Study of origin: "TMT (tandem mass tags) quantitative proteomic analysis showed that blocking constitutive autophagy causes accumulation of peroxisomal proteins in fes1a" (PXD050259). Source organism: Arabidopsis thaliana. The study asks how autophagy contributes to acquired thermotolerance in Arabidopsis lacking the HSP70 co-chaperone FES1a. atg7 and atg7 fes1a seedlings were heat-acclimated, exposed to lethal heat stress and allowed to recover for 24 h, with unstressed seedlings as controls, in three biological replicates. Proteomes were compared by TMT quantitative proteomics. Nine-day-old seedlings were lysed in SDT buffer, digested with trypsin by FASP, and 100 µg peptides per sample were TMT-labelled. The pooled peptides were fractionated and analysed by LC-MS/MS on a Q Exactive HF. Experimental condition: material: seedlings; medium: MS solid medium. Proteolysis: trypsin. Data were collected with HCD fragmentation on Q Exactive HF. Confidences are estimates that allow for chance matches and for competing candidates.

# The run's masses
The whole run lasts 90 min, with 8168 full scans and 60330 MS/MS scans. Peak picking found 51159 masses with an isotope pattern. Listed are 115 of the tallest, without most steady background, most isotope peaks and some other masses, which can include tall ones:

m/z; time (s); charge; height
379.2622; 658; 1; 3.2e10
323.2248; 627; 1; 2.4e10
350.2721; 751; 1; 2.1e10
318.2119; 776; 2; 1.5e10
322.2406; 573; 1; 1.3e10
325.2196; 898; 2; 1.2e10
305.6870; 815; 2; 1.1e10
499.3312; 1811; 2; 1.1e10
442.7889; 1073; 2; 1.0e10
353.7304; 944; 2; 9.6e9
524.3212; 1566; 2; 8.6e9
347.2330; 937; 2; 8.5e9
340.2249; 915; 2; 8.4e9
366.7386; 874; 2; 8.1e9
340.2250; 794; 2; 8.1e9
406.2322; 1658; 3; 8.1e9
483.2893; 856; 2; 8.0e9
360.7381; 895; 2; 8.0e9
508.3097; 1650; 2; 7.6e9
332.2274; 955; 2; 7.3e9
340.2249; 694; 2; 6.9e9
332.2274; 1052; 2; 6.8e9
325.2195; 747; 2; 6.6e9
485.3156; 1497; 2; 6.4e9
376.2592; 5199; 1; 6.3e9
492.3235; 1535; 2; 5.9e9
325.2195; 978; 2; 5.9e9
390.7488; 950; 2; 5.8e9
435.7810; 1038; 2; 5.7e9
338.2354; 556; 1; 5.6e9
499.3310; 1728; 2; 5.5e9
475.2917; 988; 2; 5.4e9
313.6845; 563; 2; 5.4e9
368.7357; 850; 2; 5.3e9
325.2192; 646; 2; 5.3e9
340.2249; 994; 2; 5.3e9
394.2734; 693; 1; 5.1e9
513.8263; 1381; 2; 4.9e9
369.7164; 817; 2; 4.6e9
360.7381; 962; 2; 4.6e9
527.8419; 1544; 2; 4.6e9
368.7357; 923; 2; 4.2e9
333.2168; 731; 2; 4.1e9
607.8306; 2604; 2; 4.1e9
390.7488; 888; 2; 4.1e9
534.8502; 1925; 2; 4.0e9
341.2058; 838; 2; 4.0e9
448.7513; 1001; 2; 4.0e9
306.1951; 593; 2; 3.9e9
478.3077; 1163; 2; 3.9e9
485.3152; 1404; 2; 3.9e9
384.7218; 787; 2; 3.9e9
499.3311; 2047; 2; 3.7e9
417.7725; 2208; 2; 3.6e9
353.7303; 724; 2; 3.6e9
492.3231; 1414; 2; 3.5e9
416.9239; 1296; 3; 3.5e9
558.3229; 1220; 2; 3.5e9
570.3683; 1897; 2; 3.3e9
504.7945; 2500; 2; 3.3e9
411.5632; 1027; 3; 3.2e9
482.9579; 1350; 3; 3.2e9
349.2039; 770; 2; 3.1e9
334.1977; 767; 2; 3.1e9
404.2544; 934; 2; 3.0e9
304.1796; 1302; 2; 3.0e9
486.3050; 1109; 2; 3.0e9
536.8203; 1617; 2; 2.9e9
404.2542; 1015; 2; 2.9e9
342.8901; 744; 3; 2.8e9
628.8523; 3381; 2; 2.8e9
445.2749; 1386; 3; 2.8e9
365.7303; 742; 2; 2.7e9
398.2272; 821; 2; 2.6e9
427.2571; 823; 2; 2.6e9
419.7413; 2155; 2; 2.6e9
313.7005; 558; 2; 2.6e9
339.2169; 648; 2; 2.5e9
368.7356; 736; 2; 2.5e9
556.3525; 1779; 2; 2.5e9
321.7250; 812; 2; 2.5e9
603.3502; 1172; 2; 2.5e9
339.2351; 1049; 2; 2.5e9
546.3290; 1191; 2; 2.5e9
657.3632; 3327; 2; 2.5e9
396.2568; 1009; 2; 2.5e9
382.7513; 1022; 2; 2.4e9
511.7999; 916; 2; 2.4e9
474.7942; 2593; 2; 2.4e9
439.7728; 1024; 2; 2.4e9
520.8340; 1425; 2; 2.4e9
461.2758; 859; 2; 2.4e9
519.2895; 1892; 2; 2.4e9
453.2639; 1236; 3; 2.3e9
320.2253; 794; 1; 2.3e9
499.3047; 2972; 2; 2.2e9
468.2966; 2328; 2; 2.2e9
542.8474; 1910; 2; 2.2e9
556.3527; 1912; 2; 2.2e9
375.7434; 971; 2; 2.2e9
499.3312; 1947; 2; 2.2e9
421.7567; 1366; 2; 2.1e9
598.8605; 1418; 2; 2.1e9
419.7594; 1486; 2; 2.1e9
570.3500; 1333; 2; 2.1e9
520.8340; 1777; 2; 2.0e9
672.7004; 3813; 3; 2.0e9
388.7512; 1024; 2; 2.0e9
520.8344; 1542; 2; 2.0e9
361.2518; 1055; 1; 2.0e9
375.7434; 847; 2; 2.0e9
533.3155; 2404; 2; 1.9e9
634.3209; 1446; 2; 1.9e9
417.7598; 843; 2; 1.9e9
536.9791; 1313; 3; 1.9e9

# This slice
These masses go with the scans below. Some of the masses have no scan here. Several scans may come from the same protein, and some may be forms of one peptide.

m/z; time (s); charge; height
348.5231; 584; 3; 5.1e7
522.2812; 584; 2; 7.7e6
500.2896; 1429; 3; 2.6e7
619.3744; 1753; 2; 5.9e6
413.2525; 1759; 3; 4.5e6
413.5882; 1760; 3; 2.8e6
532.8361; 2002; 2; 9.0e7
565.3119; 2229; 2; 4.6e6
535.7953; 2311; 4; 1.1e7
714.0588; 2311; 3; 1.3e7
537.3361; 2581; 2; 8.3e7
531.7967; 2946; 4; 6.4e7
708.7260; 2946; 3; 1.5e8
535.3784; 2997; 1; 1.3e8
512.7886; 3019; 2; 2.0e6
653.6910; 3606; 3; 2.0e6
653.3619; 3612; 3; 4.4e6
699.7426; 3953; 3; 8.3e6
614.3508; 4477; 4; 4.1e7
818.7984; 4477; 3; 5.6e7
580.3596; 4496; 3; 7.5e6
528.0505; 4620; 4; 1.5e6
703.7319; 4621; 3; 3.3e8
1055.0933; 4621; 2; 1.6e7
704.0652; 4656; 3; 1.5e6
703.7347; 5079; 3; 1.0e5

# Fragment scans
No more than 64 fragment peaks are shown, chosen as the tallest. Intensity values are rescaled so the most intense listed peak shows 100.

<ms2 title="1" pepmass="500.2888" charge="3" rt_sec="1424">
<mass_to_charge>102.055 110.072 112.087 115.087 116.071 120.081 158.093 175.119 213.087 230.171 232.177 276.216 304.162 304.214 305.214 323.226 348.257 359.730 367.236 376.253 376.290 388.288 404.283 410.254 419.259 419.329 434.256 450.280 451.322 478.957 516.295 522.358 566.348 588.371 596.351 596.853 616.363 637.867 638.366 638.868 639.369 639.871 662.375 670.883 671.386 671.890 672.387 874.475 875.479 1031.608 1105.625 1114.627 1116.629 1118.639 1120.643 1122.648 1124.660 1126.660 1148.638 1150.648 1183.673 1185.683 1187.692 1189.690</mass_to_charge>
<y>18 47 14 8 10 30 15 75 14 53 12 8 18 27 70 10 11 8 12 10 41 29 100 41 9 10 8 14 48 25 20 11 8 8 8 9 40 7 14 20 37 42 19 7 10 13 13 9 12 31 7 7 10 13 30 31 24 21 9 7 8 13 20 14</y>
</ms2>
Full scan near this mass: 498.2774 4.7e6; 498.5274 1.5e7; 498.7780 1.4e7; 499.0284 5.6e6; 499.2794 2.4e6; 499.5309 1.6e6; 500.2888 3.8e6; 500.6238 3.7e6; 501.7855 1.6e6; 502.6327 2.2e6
Identified fragments:
mz,ion
175.119,y1 +R
304.214,y2 2+ +K[TMTpro]
404.283,b1 +[TMTpro]-V
616.363,b3 +PD
158.093,y1-NH3
359.730,y3-H2O 2+
376.290,a1
588.371,a3
478.957,precursor-CH4SO 3+
102.055,imm(E)
112.087,imm(R-NH3)
305.214,whole tag
Leading candidate: [TMTpro]-VPDM[Oxidation]EK[TMTpro]R
Reliability: 35%
Other contenders: none close
Source protein: Cytochrome b6-f complex iron-sulfur subunit, chloroplastic (petC, Q9ZR03), if the peptide is right

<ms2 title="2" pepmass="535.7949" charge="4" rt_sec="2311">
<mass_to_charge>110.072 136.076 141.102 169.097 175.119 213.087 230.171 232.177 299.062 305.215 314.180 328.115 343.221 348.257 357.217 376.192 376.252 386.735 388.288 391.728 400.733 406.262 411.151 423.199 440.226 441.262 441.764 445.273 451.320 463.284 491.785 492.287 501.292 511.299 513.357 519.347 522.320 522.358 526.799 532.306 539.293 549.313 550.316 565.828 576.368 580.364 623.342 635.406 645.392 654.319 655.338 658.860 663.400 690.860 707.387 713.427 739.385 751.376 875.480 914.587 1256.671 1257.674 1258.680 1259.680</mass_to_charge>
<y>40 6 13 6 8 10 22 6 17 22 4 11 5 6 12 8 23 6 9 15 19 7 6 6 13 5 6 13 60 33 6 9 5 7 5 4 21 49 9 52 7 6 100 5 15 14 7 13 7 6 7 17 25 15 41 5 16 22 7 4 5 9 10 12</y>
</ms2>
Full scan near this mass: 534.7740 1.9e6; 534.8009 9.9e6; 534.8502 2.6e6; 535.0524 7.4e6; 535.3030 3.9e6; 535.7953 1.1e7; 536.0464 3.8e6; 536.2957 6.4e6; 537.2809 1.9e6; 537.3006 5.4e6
Identified fragments:
mz,ion
451.320,y1 +K[TMTpro]
580.364,y2 +E
655.338,y8 2+
690.860,y9 2+ +A
739.385,y10 2+ +P
376.252,b1 +[TMTpro]-A
463.284,b2 +S
550.316,b3 +S
663.400,b4 +I
707.387,b11 2+
875.480,y5-CH4SO
623.342,y8-CH4SO 2+
658.860,y9-CH4SO 2+
445.273,b2-H2O
532.306,b3-H2O
645.392,b4-H2O
348.257,a1
522.320,a3
635.406,a4
141.102,internal-PA-CO
169.097,internal-PA
213.087,internal-PD
440.226,internal-PADR
539.293,internal-PADRV
305.215,whole tag
Leading candidate: [TMTpro]-ASSIPADRVPDM[Oxidation]EK[TMTpro]
Reliability: 99%
Other contenders: none close
Source protein: Cytochrome b6-f complex iron-sulfur subunit, chloroplastic (petC, Q9ZR03)

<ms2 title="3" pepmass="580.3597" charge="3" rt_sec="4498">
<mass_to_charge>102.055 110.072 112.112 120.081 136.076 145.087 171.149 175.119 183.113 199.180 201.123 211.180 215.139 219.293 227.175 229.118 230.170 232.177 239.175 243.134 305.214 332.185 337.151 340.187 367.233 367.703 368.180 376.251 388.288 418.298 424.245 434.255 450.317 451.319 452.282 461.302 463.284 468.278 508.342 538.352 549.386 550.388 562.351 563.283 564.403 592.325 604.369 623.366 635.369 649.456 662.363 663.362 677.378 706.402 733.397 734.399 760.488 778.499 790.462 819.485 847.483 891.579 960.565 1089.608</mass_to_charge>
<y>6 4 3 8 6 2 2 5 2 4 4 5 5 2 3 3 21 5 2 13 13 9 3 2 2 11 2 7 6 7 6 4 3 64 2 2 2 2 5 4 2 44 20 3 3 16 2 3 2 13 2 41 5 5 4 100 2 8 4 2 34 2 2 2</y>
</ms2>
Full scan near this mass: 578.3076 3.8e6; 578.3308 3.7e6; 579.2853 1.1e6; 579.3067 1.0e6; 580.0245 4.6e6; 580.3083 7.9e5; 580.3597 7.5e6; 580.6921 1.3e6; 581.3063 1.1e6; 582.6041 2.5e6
Identified fragments:
mz,ion
451.319,y1 +K[TMTpro]
550.388,y2 +V
649.456,y3 +V
778.499,y4 +E
891.579,y5 +L
538.352,y7 2+ +AI
376.251,b1 +[TMTpro]-A
463.284,b2 +S
592.325,b3 +E
663.362,b4 +A
734.399,b5 +A
847.483,b6 +I
960.565,b7 +L
1089.608,b8 +E
760.488,y4-H2O
635.369,a4
706.402,a5
819.485,a6
199.180,internal-IL-CO
201.123,internal-EV-CO
215.139,internal-LE-CO
227.175,internal-IL
229.118,internal-EV
243.134,internal-LE
102.055,imm(E)
305.214,whole tag
Leading candidate: [TMTpro]-ASEAAILEVVK[TMTpro] with an M+1 precursor
Reliability: 99%
Other contenders: none close
Source protein: Phosphatase IMPL1, chloroplastic (IMPL1, Q94F00)

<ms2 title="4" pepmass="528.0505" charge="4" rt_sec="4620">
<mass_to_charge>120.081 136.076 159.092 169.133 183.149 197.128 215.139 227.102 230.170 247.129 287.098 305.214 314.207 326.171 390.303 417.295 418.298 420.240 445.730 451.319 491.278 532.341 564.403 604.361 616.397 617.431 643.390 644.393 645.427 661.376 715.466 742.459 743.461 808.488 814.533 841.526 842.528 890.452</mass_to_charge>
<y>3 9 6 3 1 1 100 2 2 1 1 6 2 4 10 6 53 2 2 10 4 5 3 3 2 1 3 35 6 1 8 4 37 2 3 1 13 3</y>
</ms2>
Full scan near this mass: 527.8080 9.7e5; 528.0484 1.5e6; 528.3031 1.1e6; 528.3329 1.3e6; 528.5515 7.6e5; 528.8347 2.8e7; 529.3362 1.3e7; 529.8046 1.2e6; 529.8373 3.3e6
Identified fragments:
mz,ion
451.319,y1 +K[TMTpro]
564.403,y2 +L
420.240,b1 +[TMTpro]-D
491.278,b2 +A
604.361,b3 +L
661.376,b4 +G
890.452,b6 +ND
159.092,imm(W)
305.214,whole tag
Leading candidate: [TMTpro]-DALGNDVVAAEWLK[TMTpro]
Reliability: 90%
Other contenders: none close
Source protein: Cytochrome b6-f complex iron-sulfur subunit, chloroplastic (petC, Q9ZR03)
Likely also present: [TMTpro]-LPEVVPV/2 at m/z 528.83, with y2 215.139, y3 314.207, b3 644.393, b4 743.461, b5 842.528

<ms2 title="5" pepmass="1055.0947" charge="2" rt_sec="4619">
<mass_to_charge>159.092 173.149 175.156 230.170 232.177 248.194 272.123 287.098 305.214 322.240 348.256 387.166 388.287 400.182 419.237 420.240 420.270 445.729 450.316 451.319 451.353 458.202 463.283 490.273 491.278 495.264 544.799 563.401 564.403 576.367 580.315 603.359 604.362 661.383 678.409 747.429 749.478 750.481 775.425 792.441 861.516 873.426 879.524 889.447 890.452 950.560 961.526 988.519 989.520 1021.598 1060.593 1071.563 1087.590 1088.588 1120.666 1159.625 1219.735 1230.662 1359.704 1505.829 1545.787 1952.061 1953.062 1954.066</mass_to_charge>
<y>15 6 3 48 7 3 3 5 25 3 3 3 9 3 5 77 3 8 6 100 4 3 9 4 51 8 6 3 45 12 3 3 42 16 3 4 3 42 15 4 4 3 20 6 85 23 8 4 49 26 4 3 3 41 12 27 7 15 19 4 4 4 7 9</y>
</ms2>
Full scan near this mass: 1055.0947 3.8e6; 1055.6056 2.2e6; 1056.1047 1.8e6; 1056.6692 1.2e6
Same neutral mass as scan 4, at another charge and at about the same time. Shared peaks include that scan's b1, b2, b3, b4, b6, y1 and y2.
Identified fragments:
mz,ion
451.319,y1 +K[TMTpro]
564.403,y2 +L
750.481,y3 +W
879.524,y4 +E
950.560,y5 +A
1021.598,y6 +A
1120.666,y7 +V
1219.735,y8 +V
1505.829,y11 +GND
420.240,b1 +[TMTpro]-D
491.278,b2 +A
604.362,b3 +L
661.383,b4 +G
775.425,b5 +N
890.452,b6 +D
989.520,b7 +V
1088.588,b8 +V
1159.625,b9 +A
1230.662,b10 +A
1359.704,b11 +E
1545.787,b12 +W
861.516,y4-H2O
873.426,b6-NH3
1071.563,b8-NH3
463.283,a2
576.367,a3
747.429,a5
961.526,a7
1060.593,a8
272.123,internal-AAE
287.098,internal-GND
387.166,internal-AEW
400.182,internal-LGND
458.202,internal-AAEW
159.092,imm(W)
305.214,whole tag
Leading candidate: [TMTpro]-DALGNDVVAAEWLK[TMTpro]
Reliability: 99%
Other contenders: none close
Source protein: Cytochrome b6-f complex iron-sulfur subunit, chloroplastic (petC, Q9ZR03)

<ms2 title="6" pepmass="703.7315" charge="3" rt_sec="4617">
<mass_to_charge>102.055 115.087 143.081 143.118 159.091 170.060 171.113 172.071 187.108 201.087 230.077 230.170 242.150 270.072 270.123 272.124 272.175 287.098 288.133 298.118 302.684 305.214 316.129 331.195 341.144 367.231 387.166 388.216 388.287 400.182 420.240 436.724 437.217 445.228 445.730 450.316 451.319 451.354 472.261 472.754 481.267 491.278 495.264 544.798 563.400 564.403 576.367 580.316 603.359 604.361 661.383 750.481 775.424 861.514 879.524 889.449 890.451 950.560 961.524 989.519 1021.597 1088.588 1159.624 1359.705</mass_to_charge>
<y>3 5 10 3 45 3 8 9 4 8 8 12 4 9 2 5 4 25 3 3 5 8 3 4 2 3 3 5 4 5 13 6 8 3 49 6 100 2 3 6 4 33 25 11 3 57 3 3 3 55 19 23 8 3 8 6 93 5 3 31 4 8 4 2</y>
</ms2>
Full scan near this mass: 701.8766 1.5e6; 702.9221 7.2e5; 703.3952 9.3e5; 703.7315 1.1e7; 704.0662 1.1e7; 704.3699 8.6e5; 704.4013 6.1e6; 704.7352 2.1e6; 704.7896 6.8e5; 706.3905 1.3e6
Same neutral mass as scan 4, in a different charge state and at about the same time. Recurring here: scan 4's b1, b2, b3, b4, b6, y1 and y2.
Identified fragments:
mz,ion
451.319,y1 +K[TMTpro]
564.403,y2 +L
750.481,y3 +W
879.524,y4 +E
950.560,y5 +A
1021.597,y6 +A
420.240,b1 +[TMTpro]-D
491.278,b2 +A
604.361,b3 +L
661.383,b4 +G
775.424,b5 +N
890.451,b6 +D
989.519,b7 +V
1088.588,b8 +V
1159.624,b9 +A
1359.705,b11 +AE
367.231,y3-NH3 2+
861.514,y4-H2O
576.367,a3
961.524,a7
115.087,internal-AA-CO
143.081,internal-AA
143.118,internal-LG-CO
171.113,internal-LG
172.071,internal-GN
201.087,internal-AE
230.077,internal-ND
242.150,internal-ALG
272.124,internal-AAE
287.098,internal-GND
288.133,internal-EW-CO
298.118,internal-EW-H2O
316.129,internal-EW
387.166,internal-AEW
400.182,internal-LGND
102.055,imm(E)
159.091,imm(W)
305.214,whole tag
Leading candidate: [TMTpro]-DALGNDVVAAEWLK[TMTpro]
Reliability: 99%
Other contenders: none close
Source protein: Cytochrome b6-f complex iron-sulfur subunit, chloroplastic (petC, Q9ZR03)

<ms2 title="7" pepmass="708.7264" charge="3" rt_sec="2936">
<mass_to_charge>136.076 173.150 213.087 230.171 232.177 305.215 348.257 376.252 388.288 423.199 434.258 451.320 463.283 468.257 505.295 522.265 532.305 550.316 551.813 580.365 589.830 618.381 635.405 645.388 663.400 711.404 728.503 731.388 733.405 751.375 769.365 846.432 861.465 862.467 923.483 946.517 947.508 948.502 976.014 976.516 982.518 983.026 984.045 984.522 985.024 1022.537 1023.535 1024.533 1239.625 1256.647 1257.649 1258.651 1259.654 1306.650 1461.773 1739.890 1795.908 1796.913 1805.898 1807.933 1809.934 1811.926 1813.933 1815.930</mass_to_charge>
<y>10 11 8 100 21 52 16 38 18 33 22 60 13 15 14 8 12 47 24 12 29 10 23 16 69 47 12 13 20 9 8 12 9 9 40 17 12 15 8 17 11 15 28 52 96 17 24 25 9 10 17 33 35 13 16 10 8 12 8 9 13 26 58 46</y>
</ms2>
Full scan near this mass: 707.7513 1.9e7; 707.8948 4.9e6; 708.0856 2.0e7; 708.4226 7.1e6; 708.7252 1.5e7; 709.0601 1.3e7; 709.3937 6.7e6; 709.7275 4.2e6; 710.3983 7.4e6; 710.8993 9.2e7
Against scan 2, this peptide measures about 15.99 Da lighter. Recurring here: that scan's b1, b2, b3, b4, y1 and y2. Shifted by that mass, divided by the ion's charge: scan 2's y10 2+ to 731.388.
Identified fragments:
mz,ion
451.320,y1 +K[TMTpro]
580.365,y2 +E
711.404,y3 +M
923.483,y5 +PD
589.830,y7 2+ +RV
1461.773,y10 +PAD
731.388,y10 2+
376.252,b1 +[TMTpro]-A
463.283,b2 +S
550.316,b3 +S
663.400,b4 +I
946.517,b7 +PAD
551.813,b8 2+ +R
532.305,b3-H2O
645.388,b4-H2O
348.257,a1
635.405,a4
468.257,internal-DRVP
305.215,whole tag
Leading candidate: [TMTpro]-ASSIPADRVPDMEK[TMTpro]
Reliability: 99%
Other contenders: none close
Source protein: Cytochrome b6-f complex iron-sulfur subunit, chloroplastic (petC, Q9ZR03)

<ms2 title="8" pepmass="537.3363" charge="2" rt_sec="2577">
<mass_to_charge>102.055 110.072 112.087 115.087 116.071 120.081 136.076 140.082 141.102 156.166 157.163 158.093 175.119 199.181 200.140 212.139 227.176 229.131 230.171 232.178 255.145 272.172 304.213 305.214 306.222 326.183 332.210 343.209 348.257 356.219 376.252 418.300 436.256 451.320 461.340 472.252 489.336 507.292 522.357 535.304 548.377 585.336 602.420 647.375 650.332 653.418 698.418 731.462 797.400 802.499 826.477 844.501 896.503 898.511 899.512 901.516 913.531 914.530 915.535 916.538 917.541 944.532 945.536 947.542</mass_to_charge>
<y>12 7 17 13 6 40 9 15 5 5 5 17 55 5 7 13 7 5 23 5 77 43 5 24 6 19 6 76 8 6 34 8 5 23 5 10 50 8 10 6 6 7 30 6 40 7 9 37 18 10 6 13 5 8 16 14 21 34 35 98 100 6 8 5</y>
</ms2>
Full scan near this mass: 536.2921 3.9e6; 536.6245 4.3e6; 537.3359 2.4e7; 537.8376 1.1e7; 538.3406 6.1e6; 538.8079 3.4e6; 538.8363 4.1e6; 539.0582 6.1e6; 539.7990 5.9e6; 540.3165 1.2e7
Identified fragments:
mz,ion
175.119,y1 +R
272.172,y2 +P
343.209,y3 +A
472.252,y4 +E
585.336,y5 +I
698.418,y6 +L
376.252,b1 +[TMTpro]-A
489.336,b2 +L
602.420,b3 +I
731.462,b4 +E
802.499,b5 +A
158.093,y1-NH3
255.145,y2-NH3
326.183,y3-NH3
348.257,a1
461.340,a2
356.219,internal-LIE
102.055,imm(E)
112.087,imm(R-NH3)
305.214,whole tag
Leading candidate: [TMTpro]-ALIEAPR
Reliability: 99%
Other contenders: none close
Source protein: Lectin-like protein At3g16530 (At3g16530, Q9LK72)

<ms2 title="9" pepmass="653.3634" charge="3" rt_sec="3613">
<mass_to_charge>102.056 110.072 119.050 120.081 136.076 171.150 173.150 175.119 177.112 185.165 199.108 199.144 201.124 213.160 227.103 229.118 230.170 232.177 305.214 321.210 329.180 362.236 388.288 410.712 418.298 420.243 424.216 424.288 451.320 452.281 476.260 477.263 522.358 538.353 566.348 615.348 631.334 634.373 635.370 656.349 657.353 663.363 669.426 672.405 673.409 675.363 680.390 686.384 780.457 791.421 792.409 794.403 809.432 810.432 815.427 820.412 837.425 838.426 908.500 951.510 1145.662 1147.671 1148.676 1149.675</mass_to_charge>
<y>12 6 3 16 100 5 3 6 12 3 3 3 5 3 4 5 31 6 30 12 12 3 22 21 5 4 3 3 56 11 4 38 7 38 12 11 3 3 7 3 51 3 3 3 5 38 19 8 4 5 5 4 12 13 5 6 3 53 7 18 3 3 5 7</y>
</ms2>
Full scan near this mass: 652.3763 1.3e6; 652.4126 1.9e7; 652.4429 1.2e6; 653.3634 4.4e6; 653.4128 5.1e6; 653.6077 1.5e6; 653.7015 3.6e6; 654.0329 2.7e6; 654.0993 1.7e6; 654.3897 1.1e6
Identified fragments:
mz,ion
451.320,y1 +K[TMTpro]
566.348,y2 +D
680.390,y3 +N
809.432,y4 +E
908.500,y5 +V
362.236,b1 +[TMTpro]-G
477.263,b2 +D
675.363,b4 +PT
838.426,b5 +Y
951.510,b6 +L
663.363,y3-NH3
791.421,y4-H2O
792.409,y4-NH3
657.353,b4-H2O
820.412,b5-H2O
810.432,a5
171.150,internal-VV-CO
185.165,internal-LV-CO
199.108,internal-PT
199.144,internal-VV
201.124,internal-VE-CO
213.160,internal-LV
229.118,internal-VE
102.056,imm(E)
136.076,imm(Y)
305.214,whole tag
Leading candidate: [TMTpro]-GDPTYLVVENDK[TMTpro]
Reliability: 99%
Other contenders: none close
Source protein: Cytochrome b6-f complex iron-sulfur subunit, chloroplastic (petC, Q9ZR03)

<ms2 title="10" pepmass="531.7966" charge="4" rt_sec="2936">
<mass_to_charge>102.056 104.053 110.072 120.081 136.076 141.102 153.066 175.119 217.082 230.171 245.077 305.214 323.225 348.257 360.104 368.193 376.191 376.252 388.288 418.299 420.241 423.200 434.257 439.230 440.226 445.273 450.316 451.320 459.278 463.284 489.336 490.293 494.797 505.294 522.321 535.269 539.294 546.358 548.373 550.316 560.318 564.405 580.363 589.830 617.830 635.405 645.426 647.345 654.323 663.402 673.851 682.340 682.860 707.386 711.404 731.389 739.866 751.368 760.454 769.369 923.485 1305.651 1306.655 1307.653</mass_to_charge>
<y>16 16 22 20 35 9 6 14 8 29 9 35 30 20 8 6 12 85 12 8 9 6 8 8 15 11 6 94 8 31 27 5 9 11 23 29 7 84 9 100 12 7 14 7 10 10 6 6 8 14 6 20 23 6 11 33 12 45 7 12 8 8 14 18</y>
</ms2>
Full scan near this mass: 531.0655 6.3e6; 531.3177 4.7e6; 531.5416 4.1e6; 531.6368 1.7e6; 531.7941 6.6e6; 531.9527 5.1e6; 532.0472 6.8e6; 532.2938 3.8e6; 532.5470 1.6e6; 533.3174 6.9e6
The same neutral mass as scan 7, at another charge and at about the same time. Recurring here: that scan's b3, b4, y1, y2, y3, y5, y7 2+ and y10 2+.
Identified fragments:
mz,ion
451.320,y1 +K[TMTpro]
580.363,y2 +E
711.404,y3 +M
923.485,y5 +PD
589.830,y7 2+ +RV
647.345,y8 2+ +D
682.860,y9 2+ +A
731.389,y10 2+ +P
376.252,b1 +[TMTpro]-A
463.284,b2 +S
550.316,b3 +S
663.402,b4 +I
760.454,b5 +P
707.386,b11 2+
673.851,y9-H2O 2+
445.273,b2-H2O
348.257,a1
522.321,a3
635.405,a4
440.226,internal-PADR
539.294,internal-PADRV
102.056,imm(E)
104.053,imm(M)
305.214,whole tag
Leading candidate: [TMTpro]-ASSIPADRVPDMEK[TMTpro]
Reliability: 99%
Other contenders: none close
Source protein: Cytochrome b6-f complex iron-sulfur subunit, chloroplastic (petC, Q9ZR03)

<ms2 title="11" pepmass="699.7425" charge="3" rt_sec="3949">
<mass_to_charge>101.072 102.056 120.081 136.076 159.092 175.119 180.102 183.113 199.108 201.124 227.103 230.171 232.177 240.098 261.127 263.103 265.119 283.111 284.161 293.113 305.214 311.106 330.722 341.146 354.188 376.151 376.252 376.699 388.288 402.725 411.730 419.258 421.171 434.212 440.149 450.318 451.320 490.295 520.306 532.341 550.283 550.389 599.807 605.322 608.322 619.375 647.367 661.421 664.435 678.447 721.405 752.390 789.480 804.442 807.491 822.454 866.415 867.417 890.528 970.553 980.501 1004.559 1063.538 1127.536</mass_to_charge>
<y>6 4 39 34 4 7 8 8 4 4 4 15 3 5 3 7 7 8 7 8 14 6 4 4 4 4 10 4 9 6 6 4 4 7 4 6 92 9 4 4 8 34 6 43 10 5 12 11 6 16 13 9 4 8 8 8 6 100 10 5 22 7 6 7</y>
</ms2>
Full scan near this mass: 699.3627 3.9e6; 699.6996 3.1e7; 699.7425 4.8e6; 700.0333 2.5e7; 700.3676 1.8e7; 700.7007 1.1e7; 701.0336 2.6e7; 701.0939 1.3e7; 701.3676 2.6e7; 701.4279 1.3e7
Identified fragments:
mz,ion
451.320,y1 +K[TMTpro]
550.389,y2 +V
664.435,y3 +N
890.528,y5 +PE
608.322,b3 +[TMTpro]-DST
721.405,b4 +I
822.454,b5 +T
804.442,b5-H2O
1004.559,b7-H2O
341.146,internal-PEN
102.056,imm(E)
305.214,whole tag
Leading candidate: [TMTpro]-DSTITVTLAPENVK[TMTpro] with an M+1 precursor
Reliability: 99%
Other contenders: none close
Source protein: Lectin-like protein At3g16530 (At3g16530, Q9LK72)

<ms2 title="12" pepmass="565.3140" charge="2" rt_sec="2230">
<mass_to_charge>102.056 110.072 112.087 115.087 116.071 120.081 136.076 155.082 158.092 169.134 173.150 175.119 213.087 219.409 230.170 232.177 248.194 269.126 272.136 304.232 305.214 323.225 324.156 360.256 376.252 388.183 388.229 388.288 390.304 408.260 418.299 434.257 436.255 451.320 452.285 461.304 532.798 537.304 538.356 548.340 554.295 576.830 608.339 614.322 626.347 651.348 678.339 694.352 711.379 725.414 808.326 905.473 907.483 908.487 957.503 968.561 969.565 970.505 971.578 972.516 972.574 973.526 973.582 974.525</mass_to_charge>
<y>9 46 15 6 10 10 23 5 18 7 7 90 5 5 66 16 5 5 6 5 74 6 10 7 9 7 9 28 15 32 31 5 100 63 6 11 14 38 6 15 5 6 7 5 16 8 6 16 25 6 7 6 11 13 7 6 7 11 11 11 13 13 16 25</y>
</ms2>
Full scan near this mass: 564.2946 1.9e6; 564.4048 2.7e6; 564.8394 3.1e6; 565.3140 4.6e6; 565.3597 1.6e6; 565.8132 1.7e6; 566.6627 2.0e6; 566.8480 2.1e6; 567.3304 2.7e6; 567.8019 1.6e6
Identified fragments:
mz,ion
175.119,y1 +R
678.339,y6
452.285,b1 +[TMTpro]-F
626.347,b3 +SS
725.414,b4 +V
158.092,y1-NH3
388.183,y3-NH3
608.339,b3-H2O
102.056,imm(E)
112.087,imm(R-NH3)
120.081,imm(F)
305.214,whole tag
Leading candidate: [TMTpro]-FSSVTER
Reliability: 95%
Other contenders: none close
Source protein: ARM repeat superfamily protein (At5g15680, F4KB73)

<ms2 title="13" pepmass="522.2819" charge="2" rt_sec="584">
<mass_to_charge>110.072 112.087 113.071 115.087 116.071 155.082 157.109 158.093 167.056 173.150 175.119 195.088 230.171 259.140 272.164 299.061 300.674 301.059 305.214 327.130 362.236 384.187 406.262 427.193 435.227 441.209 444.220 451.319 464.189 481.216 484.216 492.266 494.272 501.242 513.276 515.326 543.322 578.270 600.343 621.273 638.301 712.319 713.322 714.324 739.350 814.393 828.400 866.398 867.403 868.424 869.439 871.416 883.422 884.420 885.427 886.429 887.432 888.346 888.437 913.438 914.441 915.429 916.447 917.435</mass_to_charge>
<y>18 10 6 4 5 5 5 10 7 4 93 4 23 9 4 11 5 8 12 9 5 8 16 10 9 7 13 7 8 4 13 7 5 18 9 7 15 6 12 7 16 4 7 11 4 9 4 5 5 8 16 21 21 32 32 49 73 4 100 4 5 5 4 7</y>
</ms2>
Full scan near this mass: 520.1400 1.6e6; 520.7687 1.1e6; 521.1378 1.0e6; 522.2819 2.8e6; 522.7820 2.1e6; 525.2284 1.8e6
Identified fragments:
mz,ion
175.119,y1 +R
444.220,y4 +PGD
501.242,y5 +G
638.301,y6 +H
406.262,b1 +[TMTpro]-T
543.322,b2 +H
600.343,b3 +G
869.439,b6 +PGD
435.227,b6 2+
157.109,y1-H2O
158.093,y1-NH3
427.193,y4-NH3
484.216,y5-NH3
621.273,y6-NH3
515.326,a2
513.276,precursor-H2O 2+
327.130,internal-GPGD
110.072,imm(H)
112.087,imm(R-NH3)
305.214,whole tag
Leading candidate: [TMTpro]-THGPGDR
Reliability: 95%
Other contenders: none close
Source protein: Cytochrome b6-f complex iron-sulfur subunit, chloroplastic (petC, Q9ZR03)

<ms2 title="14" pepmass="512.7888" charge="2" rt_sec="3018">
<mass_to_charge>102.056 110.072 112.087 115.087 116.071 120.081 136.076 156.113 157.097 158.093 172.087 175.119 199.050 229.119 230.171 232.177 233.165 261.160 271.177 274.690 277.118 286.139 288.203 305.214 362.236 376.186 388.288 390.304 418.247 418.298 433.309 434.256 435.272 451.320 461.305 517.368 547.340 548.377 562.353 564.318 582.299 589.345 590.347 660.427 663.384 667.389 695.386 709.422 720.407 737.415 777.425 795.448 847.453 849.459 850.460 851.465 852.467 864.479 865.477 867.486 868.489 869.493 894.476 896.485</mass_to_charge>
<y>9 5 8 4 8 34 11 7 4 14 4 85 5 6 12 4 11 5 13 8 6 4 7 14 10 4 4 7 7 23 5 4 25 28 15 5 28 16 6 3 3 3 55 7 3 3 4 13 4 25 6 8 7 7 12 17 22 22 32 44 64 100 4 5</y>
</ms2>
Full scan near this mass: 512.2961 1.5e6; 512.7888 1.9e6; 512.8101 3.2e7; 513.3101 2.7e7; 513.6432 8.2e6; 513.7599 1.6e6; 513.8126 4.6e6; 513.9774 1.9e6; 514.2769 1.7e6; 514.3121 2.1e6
Identified fragments: no ion series assigned
Leading candidate: unknown

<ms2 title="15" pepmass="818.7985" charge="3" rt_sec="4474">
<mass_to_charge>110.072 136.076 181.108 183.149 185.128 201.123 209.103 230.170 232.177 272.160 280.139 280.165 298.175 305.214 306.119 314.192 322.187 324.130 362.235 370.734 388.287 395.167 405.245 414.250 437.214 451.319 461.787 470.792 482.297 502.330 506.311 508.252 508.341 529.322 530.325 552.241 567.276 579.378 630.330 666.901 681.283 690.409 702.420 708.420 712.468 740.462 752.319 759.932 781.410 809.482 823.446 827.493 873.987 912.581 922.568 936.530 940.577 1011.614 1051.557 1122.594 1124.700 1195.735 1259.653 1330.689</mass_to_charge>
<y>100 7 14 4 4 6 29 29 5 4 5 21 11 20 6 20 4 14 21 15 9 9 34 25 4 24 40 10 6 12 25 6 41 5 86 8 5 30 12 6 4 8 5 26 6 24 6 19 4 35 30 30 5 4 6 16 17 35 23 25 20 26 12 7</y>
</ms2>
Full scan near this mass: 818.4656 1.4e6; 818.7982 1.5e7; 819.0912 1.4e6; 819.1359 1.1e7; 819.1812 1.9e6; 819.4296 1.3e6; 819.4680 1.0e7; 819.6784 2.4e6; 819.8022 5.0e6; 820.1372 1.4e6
Identified fragments:
mz,ion
451.319,y1 +K[TMTpro]
508.341,y2 +G
579.378,y3 +A
708.420,y4 +E
823.446,y5 +D
936.530,y6 +I
1051.557,y7 +D
1122.594,y8 +A
1259.653,y9 +H
630.330,y9 2+
1330.689,y10 +A
362.235,b1 +[TMTpro]-G
530.325,b3 +PA
740.462,b5 +PL
827.493,b6 +S
940.577,b7 +L
1011.614,b8 +A
1124.700,b9 +L
1195.735,b10 +A
666.901,b11 2+ +H
702.420,b12 2+ +A
759.932,b13 2+ +D
873.987,b15 2+ +ID
690.409,y4-H2O
809.482,b6-H2O
922.568,b7-H2O
502.330,a3
712.468,a5
912.581,a7
181.108,internal-AH-CO
185.128,internal-LA
201.123,internal-LS
209.103,internal-AH
272.160,internal-SLA
280.139,internal-AHA
280.165,internal-PLS-H2O
298.175,internal-PLS
322.187,internal-LAH
324.130,internal-HAD
395.167,internal-AHAD
437.214,internal-HADI
482.297,internal-PLSLA
110.072,imm(H)
305.214,whole tag
Leading candidate: [TMTpro]-GPAPLSLALAHADIDEAGK[TMTpro]
Reliability: 99%
Other contenders: none close
Source protein: Cytochrome b6-f complex iron-sulfur subunit, chloroplastic (petC, Q9ZR03)

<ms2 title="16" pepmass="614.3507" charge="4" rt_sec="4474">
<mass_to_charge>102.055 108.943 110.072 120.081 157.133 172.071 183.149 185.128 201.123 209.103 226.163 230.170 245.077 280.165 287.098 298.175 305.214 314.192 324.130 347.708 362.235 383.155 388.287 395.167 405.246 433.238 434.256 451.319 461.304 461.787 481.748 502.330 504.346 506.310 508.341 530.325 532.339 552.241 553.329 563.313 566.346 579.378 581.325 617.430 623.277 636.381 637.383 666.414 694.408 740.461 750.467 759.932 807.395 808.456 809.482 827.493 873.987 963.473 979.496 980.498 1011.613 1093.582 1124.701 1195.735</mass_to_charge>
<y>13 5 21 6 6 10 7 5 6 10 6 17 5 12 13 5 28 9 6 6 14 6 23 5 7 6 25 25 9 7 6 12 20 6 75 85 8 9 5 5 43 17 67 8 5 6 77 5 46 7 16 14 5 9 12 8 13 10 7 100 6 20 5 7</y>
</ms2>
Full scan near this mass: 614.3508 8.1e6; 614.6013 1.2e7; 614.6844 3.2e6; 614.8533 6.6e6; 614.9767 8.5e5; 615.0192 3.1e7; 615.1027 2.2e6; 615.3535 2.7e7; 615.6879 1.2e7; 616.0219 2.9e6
The same neutral mass as scan 15, in a different charge state and at about the same time. Recurring here: that scan's b8, b9, b10, b13 2+, b15 2+, y1, y2 and y3.
Identified fragments:
mz,ion
451.319,y1 +K[TMTpro]
226.163,y1 2+
508.341,y2 +G
579.378,y3 +A
362.235,b1 +[TMTpro]-G
530.325,b3 +PA
740.461,b5 +PL
827.493,b6 +S
1011.613,b8 +LA
1124.701,b9 +L
1195.735,b10 +A
759.932,b13 2+ +HAD
873.987,b15 2+ +ID
809.482,b6-H2O
502.330,a3
280.165,internal-PLS-H2O
298.175,internal-PLS
324.130,internal-HAD
395.167,internal-AHAD
102.055,imm(E)
110.072,imm(H)
305.214,whole tag
Leading candidate: [TMTpro]-GPAPLSLALAHADIDEAGK[TMTpro]
Reliability: 99%
Other contenders: none close
Source protein: Cytochrome b6-f complex iron-sulfur subunit, chloroplastic (petC, Q9ZR03)

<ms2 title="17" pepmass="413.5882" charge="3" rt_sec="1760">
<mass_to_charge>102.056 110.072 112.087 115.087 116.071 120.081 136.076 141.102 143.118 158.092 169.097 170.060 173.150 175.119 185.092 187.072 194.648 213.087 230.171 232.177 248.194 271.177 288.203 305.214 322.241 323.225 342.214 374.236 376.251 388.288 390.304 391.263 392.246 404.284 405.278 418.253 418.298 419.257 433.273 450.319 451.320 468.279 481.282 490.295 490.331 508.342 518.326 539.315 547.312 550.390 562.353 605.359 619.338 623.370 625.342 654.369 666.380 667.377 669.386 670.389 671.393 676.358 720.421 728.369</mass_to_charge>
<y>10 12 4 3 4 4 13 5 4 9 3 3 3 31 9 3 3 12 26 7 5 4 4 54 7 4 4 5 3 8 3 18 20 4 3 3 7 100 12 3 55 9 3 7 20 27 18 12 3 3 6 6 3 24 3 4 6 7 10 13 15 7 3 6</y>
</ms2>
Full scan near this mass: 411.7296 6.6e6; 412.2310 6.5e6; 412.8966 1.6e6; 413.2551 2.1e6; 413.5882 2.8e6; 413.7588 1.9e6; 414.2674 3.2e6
Identified fragments:
mz,ion
451.320,y1 +K[TMTpro]
508.342,y2 +G
623.370,y3 +D
720.421,y4 +P
518.326,b3 +[TMTpro]-GVG
605.359,y3-H2O
490.331,a3
305.214,whole tag
Leading candidate: [TMTpro]-GVGPDGK[TMTpro] with an M+1 precursor
Reliability: 90%
Other contenders: none close
Source protein: Pentatricopeptide repeat-containing protein At1g05670, mitochondrial (At1g05670, Q0WVK7)

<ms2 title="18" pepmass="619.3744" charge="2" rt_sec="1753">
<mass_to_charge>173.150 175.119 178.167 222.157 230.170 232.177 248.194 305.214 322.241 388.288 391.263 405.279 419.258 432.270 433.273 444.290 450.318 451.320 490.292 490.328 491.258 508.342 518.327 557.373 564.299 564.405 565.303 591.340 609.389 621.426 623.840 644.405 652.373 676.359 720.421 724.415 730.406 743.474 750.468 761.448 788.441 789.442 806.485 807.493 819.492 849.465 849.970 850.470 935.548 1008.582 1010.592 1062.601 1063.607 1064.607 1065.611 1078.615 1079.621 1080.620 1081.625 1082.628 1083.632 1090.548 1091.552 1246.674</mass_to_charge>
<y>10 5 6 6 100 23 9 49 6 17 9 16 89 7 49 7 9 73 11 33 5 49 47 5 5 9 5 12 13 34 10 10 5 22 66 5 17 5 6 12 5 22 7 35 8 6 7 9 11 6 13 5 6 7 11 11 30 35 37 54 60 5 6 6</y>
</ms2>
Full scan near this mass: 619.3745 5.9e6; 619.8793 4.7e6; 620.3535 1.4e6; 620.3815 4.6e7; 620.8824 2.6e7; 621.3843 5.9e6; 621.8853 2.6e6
Identified fragments:
mz,ion
451.320,y1 +K[TMTpro]
508.342,y2 +G
720.421,y4 +PD
819.492,y5 +V
419.258,b2 +[TMTpro]-GG
518.327,b3 +V
730.406,b5 +PD
391.263,a2
490.328,a3
305.214,whole tag
Leading candidate: [TMTpro]-GGVPDGK[TMTpro]
Reliability: 55%
Other contenders: [TMTpro]-GVGPDGK[TMTpro], 15%

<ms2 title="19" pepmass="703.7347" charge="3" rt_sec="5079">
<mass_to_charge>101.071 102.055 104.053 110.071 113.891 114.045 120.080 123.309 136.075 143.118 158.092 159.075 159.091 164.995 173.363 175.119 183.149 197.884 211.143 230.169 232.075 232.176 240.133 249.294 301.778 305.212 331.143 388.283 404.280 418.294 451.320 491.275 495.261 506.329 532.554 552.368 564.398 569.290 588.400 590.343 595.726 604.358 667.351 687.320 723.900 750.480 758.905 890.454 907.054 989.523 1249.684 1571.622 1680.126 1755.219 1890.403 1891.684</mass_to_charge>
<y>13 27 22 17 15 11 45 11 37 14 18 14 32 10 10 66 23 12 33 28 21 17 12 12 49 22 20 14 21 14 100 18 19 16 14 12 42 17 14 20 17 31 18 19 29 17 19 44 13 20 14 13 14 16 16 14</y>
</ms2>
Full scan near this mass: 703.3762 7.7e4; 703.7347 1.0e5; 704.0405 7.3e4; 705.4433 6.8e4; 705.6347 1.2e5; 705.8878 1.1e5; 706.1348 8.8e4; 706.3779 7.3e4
The same neutral mass as scan 5, at another charge, but 8 min later. Recurring here: scan 5's b2, b3, b6, b7, y1, y2 and y3.
Identified fragments:
mz,ion
451.320,y1 +K[TMTpro]
564.398,y2 +L
750.480,y3 +W
491.275,b2 +[TMTpro]-DA
604.358,b3 +L
890.454,b6 +GND
989.523,b7 +V
102.055,imm(E)
159.091,imm(W)
305.212,whole tag
Leading candidate: [TMTpro]-DALGNDVVAAEWLK[TMTpro]
Reliability: 99%
Other contenders: none close
Source protein: Cytochrome b6-f complex iron-sulfur subunit, chloroplastic (petC, Q9ZR03)

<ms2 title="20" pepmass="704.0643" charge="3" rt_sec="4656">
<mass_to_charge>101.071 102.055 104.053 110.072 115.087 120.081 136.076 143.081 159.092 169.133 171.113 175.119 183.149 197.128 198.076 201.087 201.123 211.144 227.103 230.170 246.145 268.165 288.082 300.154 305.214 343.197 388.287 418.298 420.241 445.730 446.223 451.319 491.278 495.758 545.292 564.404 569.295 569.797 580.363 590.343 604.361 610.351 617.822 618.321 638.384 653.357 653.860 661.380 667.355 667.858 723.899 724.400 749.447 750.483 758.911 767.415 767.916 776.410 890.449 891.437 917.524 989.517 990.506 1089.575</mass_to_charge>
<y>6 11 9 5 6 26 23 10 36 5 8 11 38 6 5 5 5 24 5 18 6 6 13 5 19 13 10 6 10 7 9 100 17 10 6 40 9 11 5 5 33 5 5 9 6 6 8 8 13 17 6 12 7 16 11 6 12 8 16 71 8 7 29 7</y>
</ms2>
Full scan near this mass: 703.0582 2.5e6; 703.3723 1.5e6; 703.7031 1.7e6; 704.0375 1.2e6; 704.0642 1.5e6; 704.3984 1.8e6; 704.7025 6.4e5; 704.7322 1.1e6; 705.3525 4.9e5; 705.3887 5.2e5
Compared with scan 19, this peptide measures about 0.99 Da heavier. Shared peaks include scan 19's b2, b3, y1, y2 and y3. Shifted by that mass: scan 19's b6 to 891.437, b7 to 990.506.
Identified fragments:
mz,ion
451.319,y1 +K[TMTpro]
564.404,y2 +L
750.483,y3 +W
420.241,b1 +[TMTpro]-D
491.278,b2 +A
604.361,b3 +L
661.380,b4 +G
776.410,b5 +N[Deamidated]
891.437,b6 +D
990.506,b7 +V
1089.575,b8 +V
115.087,internal-AA-CO
143.081,internal-AA
171.113,internal-LG
201.087,internal-AE
288.082,internal-GN[Deamidated]D
102.055,imm(E)
159.092,imm(W)
305.214,whole tag
Leading candidate: [TMTpro]-DALGN[Deamidated]DVVAAEWLK[TMTpro]
Reliability: 99%
Other contenders: none close
Source protein: Cytochrome b6-f complex iron-sulfur subunit, chloroplastic (petC, Q9ZR03)

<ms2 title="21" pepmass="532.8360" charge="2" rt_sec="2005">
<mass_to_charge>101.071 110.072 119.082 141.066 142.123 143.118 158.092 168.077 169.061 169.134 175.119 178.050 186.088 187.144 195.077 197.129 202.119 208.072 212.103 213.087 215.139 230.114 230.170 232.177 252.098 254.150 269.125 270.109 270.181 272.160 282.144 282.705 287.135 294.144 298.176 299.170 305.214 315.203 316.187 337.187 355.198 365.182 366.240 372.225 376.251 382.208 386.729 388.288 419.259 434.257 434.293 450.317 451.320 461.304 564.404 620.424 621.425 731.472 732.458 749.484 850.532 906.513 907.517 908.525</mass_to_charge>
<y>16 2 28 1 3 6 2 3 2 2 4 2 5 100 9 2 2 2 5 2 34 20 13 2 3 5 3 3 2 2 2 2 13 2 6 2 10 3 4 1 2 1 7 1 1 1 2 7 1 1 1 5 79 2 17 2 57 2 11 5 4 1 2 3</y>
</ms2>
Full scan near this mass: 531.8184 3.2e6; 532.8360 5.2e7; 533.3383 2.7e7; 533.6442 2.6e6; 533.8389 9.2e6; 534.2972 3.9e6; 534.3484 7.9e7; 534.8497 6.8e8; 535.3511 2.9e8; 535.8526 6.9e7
Identified fragments:
mz,ion
451.320,y1 +K[TMTpro]
564.404,y2 +L
621.425,y3 +G
749.484,y4 +Q
850.532,y5 +T
215.139,b2 +TL
316.187,b3 +T
434.293,y1-NH3
731.472,y4-H2O
732.458,y4-NH3
197.129,b2-H2O
298.176,b3-H2O
187.144,a2
158.092,internal-QG-CO
186.088,internal-QG
202.119,internal-TQ-CO
212.103,internal-TQ-H2O
230.114,internal-TQ
269.125,internal-TQG-H2O
287.135,internal-TQG
299.170,internal-QGL
101.071,imm(Q)
305.214,whole tag
Leading candidate: TLTQGLK[TMTpro]
Reliability: 98%
Other contenders: none close
Source protein: Cytochrome b6-f complex iron-sulfur subunit, chloroplastic (petC, Q9ZR03)

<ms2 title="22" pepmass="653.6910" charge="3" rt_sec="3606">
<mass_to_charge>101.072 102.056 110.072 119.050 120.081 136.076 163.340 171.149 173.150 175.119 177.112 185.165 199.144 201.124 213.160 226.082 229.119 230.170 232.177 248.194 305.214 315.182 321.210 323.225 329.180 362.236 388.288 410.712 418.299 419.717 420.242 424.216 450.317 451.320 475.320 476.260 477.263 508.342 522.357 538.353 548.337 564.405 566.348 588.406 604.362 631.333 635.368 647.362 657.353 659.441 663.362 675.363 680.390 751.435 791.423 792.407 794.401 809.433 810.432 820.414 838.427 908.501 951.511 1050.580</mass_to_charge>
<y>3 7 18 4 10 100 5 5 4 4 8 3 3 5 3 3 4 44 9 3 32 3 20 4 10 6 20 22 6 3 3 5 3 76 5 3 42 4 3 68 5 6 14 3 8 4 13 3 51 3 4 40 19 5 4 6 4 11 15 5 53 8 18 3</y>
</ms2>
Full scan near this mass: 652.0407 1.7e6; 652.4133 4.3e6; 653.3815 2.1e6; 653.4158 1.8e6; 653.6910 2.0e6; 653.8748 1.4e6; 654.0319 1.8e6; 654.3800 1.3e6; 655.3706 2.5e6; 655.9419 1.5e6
Identified fragments:
mz,ion
451.320,y1 +K[TMTpro]
566.348,y2 +D
680.390,y3 +N
809.433,y4 +E
908.501,y5 +V
362.236,b1 +[TMTpro]-G
477.263,b2 +D
675.363,b4 +PT
838.427,b5 +Y
951.511,b6 +L
1050.580,b7 +V
548.337,y2-H2O
663.362,y3-NH3
791.423,y4-H2O
792.407,y4-NH3
657.353,b4-H2O
820.414,b5-H2O
810.432,a5
647.362,precursor-H2O 3+
171.149,internal-VV-CO
185.165,internal-LV-CO
199.144,internal-VV
201.124,internal-VE-CO
213.160,internal-LV
229.119,internal-VE
102.056,imm(E)
136.076,imm(Y)
305.214,whole tag
Leading candidate: [TMTpro]-GDPTYLVVENDK[TMTpro] with an M+1 precursor
Reliability: 90%
Other contenders: none close
Source protein: Cytochrome b6-f complex iron-sulfur subunit, chloroplastic (petC, Q9ZR03)

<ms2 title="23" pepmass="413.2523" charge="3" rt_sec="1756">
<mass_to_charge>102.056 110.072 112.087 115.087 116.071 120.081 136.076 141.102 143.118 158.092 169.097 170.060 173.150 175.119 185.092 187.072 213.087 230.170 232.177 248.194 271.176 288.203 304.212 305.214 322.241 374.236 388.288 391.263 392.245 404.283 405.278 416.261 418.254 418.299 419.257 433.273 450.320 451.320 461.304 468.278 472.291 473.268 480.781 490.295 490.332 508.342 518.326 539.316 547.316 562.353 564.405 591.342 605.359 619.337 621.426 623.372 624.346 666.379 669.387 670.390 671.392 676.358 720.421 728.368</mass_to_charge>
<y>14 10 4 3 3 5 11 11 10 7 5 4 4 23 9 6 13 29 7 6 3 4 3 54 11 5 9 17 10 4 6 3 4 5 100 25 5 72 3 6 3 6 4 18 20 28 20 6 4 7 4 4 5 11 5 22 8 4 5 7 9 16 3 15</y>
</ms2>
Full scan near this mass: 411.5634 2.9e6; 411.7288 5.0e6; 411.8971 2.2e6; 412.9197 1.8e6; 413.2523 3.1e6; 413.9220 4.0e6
Identified fragments:
mz,ion
451.320,y1 +K[TMTpro]
508.342,y2 +G
623.372,y3 +D
720.421,y4 +P
461.304,b2 +[TMTpro]-GV
518.326,b3 +G
605.359,y3-H2O
490.332,a3
305.214,whole tag
Leading candidate: [TMTpro]-GVGPDGK[TMTpro]
Reliability: 98%
Other contenders: none close
Source protein: Pentatricopeptide repeat-containing protein At1g05670, mitochondrial (At1g05670, Q0WVK7)

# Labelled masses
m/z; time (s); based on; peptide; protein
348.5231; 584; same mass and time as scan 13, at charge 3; [TMTpro]-THGPGDR; petC
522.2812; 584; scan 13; [TMTpro]-THGPGDR; petC
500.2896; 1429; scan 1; [TMTpro]-VPDM[Oxidation]EK[TMTpro]R (only a guess); petC, if the peptide is right
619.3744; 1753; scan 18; [TMTpro]-GGVPDGK[TMTpro] (uncertain); -
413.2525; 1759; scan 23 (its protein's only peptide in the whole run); [TMTpro]-GVGPDGK[TMTpro]; At1g05670 (rests on one peptide)
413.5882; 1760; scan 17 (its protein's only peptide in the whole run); [TMTpro]-GVGPDGK[TMTpro] with an M+1 precursor; At1g05670 (rests on one peptide)
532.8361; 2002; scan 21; TLTQGLK[TMTpro]; petC
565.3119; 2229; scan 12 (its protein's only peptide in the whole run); [TMTpro]-FSSVTER; ARM repeat superfamily protein (F4KB73) (rests on one peptide)
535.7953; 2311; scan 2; [TMTpro]-ASSIPADRVPDM[Oxidation]EK[TMTpro]; petC
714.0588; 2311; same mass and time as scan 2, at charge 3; [TMTpro]-ASSIPADRVPDM[Oxidation]EK[TMTpro]; petC
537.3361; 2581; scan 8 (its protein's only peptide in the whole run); [TMTpro]-ALIEAPR; At3g16530 (rests on one peptide)
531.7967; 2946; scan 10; [TMTpro]-ASSIPADRVPDMEK[TMTpro]; petC
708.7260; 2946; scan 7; [TMTpro]-ASSIPADRVPDMEK[TMTpro]; petC
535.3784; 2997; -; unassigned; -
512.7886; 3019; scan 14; unassigned; -
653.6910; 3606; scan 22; [TMTpro]-GDPTYLVVENDK[TMTpro] with an M+1 precursor; petC
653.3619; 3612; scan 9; [TMTpro]-GDPTYLVVENDK[TMTpro]; petC
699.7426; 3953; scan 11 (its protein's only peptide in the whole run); [TMTpro]-DSTITVTLAPENVK[TMTpro] with an M+1 precursor; At3g16530 (rests on one peptide)
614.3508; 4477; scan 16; [TMTpro]-GPAPLSLALAHADIDEAGK[TMTpro]; petC
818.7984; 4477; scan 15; [TMTpro]-GPAPLSLALAHADIDEAGK[TMTpro]; petC
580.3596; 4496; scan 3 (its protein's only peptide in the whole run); [TMTpro]-ASEAAILEVVK[TMTpro] with an M+1 precursor; IMPL1 (rests on one peptide)
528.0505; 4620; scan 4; [TMTpro]-DALGNDVVAAEWLK[TMTpro]; petC
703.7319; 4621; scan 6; [TMTpro]-DALGNDVVAAEWLK[TMTpro]; petC
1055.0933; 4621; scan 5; [TMTpro]-DALGNDVVAAEWLK[TMTpro]; petC
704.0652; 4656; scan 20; [TMTpro]-DALGN[Deamidated]DVVAAEWLK[TMTpro]; petC
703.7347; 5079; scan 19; [TMTpro]-DALGNDVVAAEWLK[TMTpro]; petC

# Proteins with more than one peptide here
- Scans 2, 4, 5, 6, 7, 9, 10, 13, 15, 16, 19, 20, 21 and 22: 6 peptides of Cytochrome b6-f complex iron-sulfur subunit, chloroplastic (petC, Q9ZR03). These scans cover residues 51-64, 107-146 and 191-209 of its 229 residues. Scan 1 may belong here too.
- Scans 8 and 11: 2 peptides of Lectin-like protein At3g16530 (At3g16530, Q9LK72). These scans cover residues 213-226 and 231-237 of its 276 residues.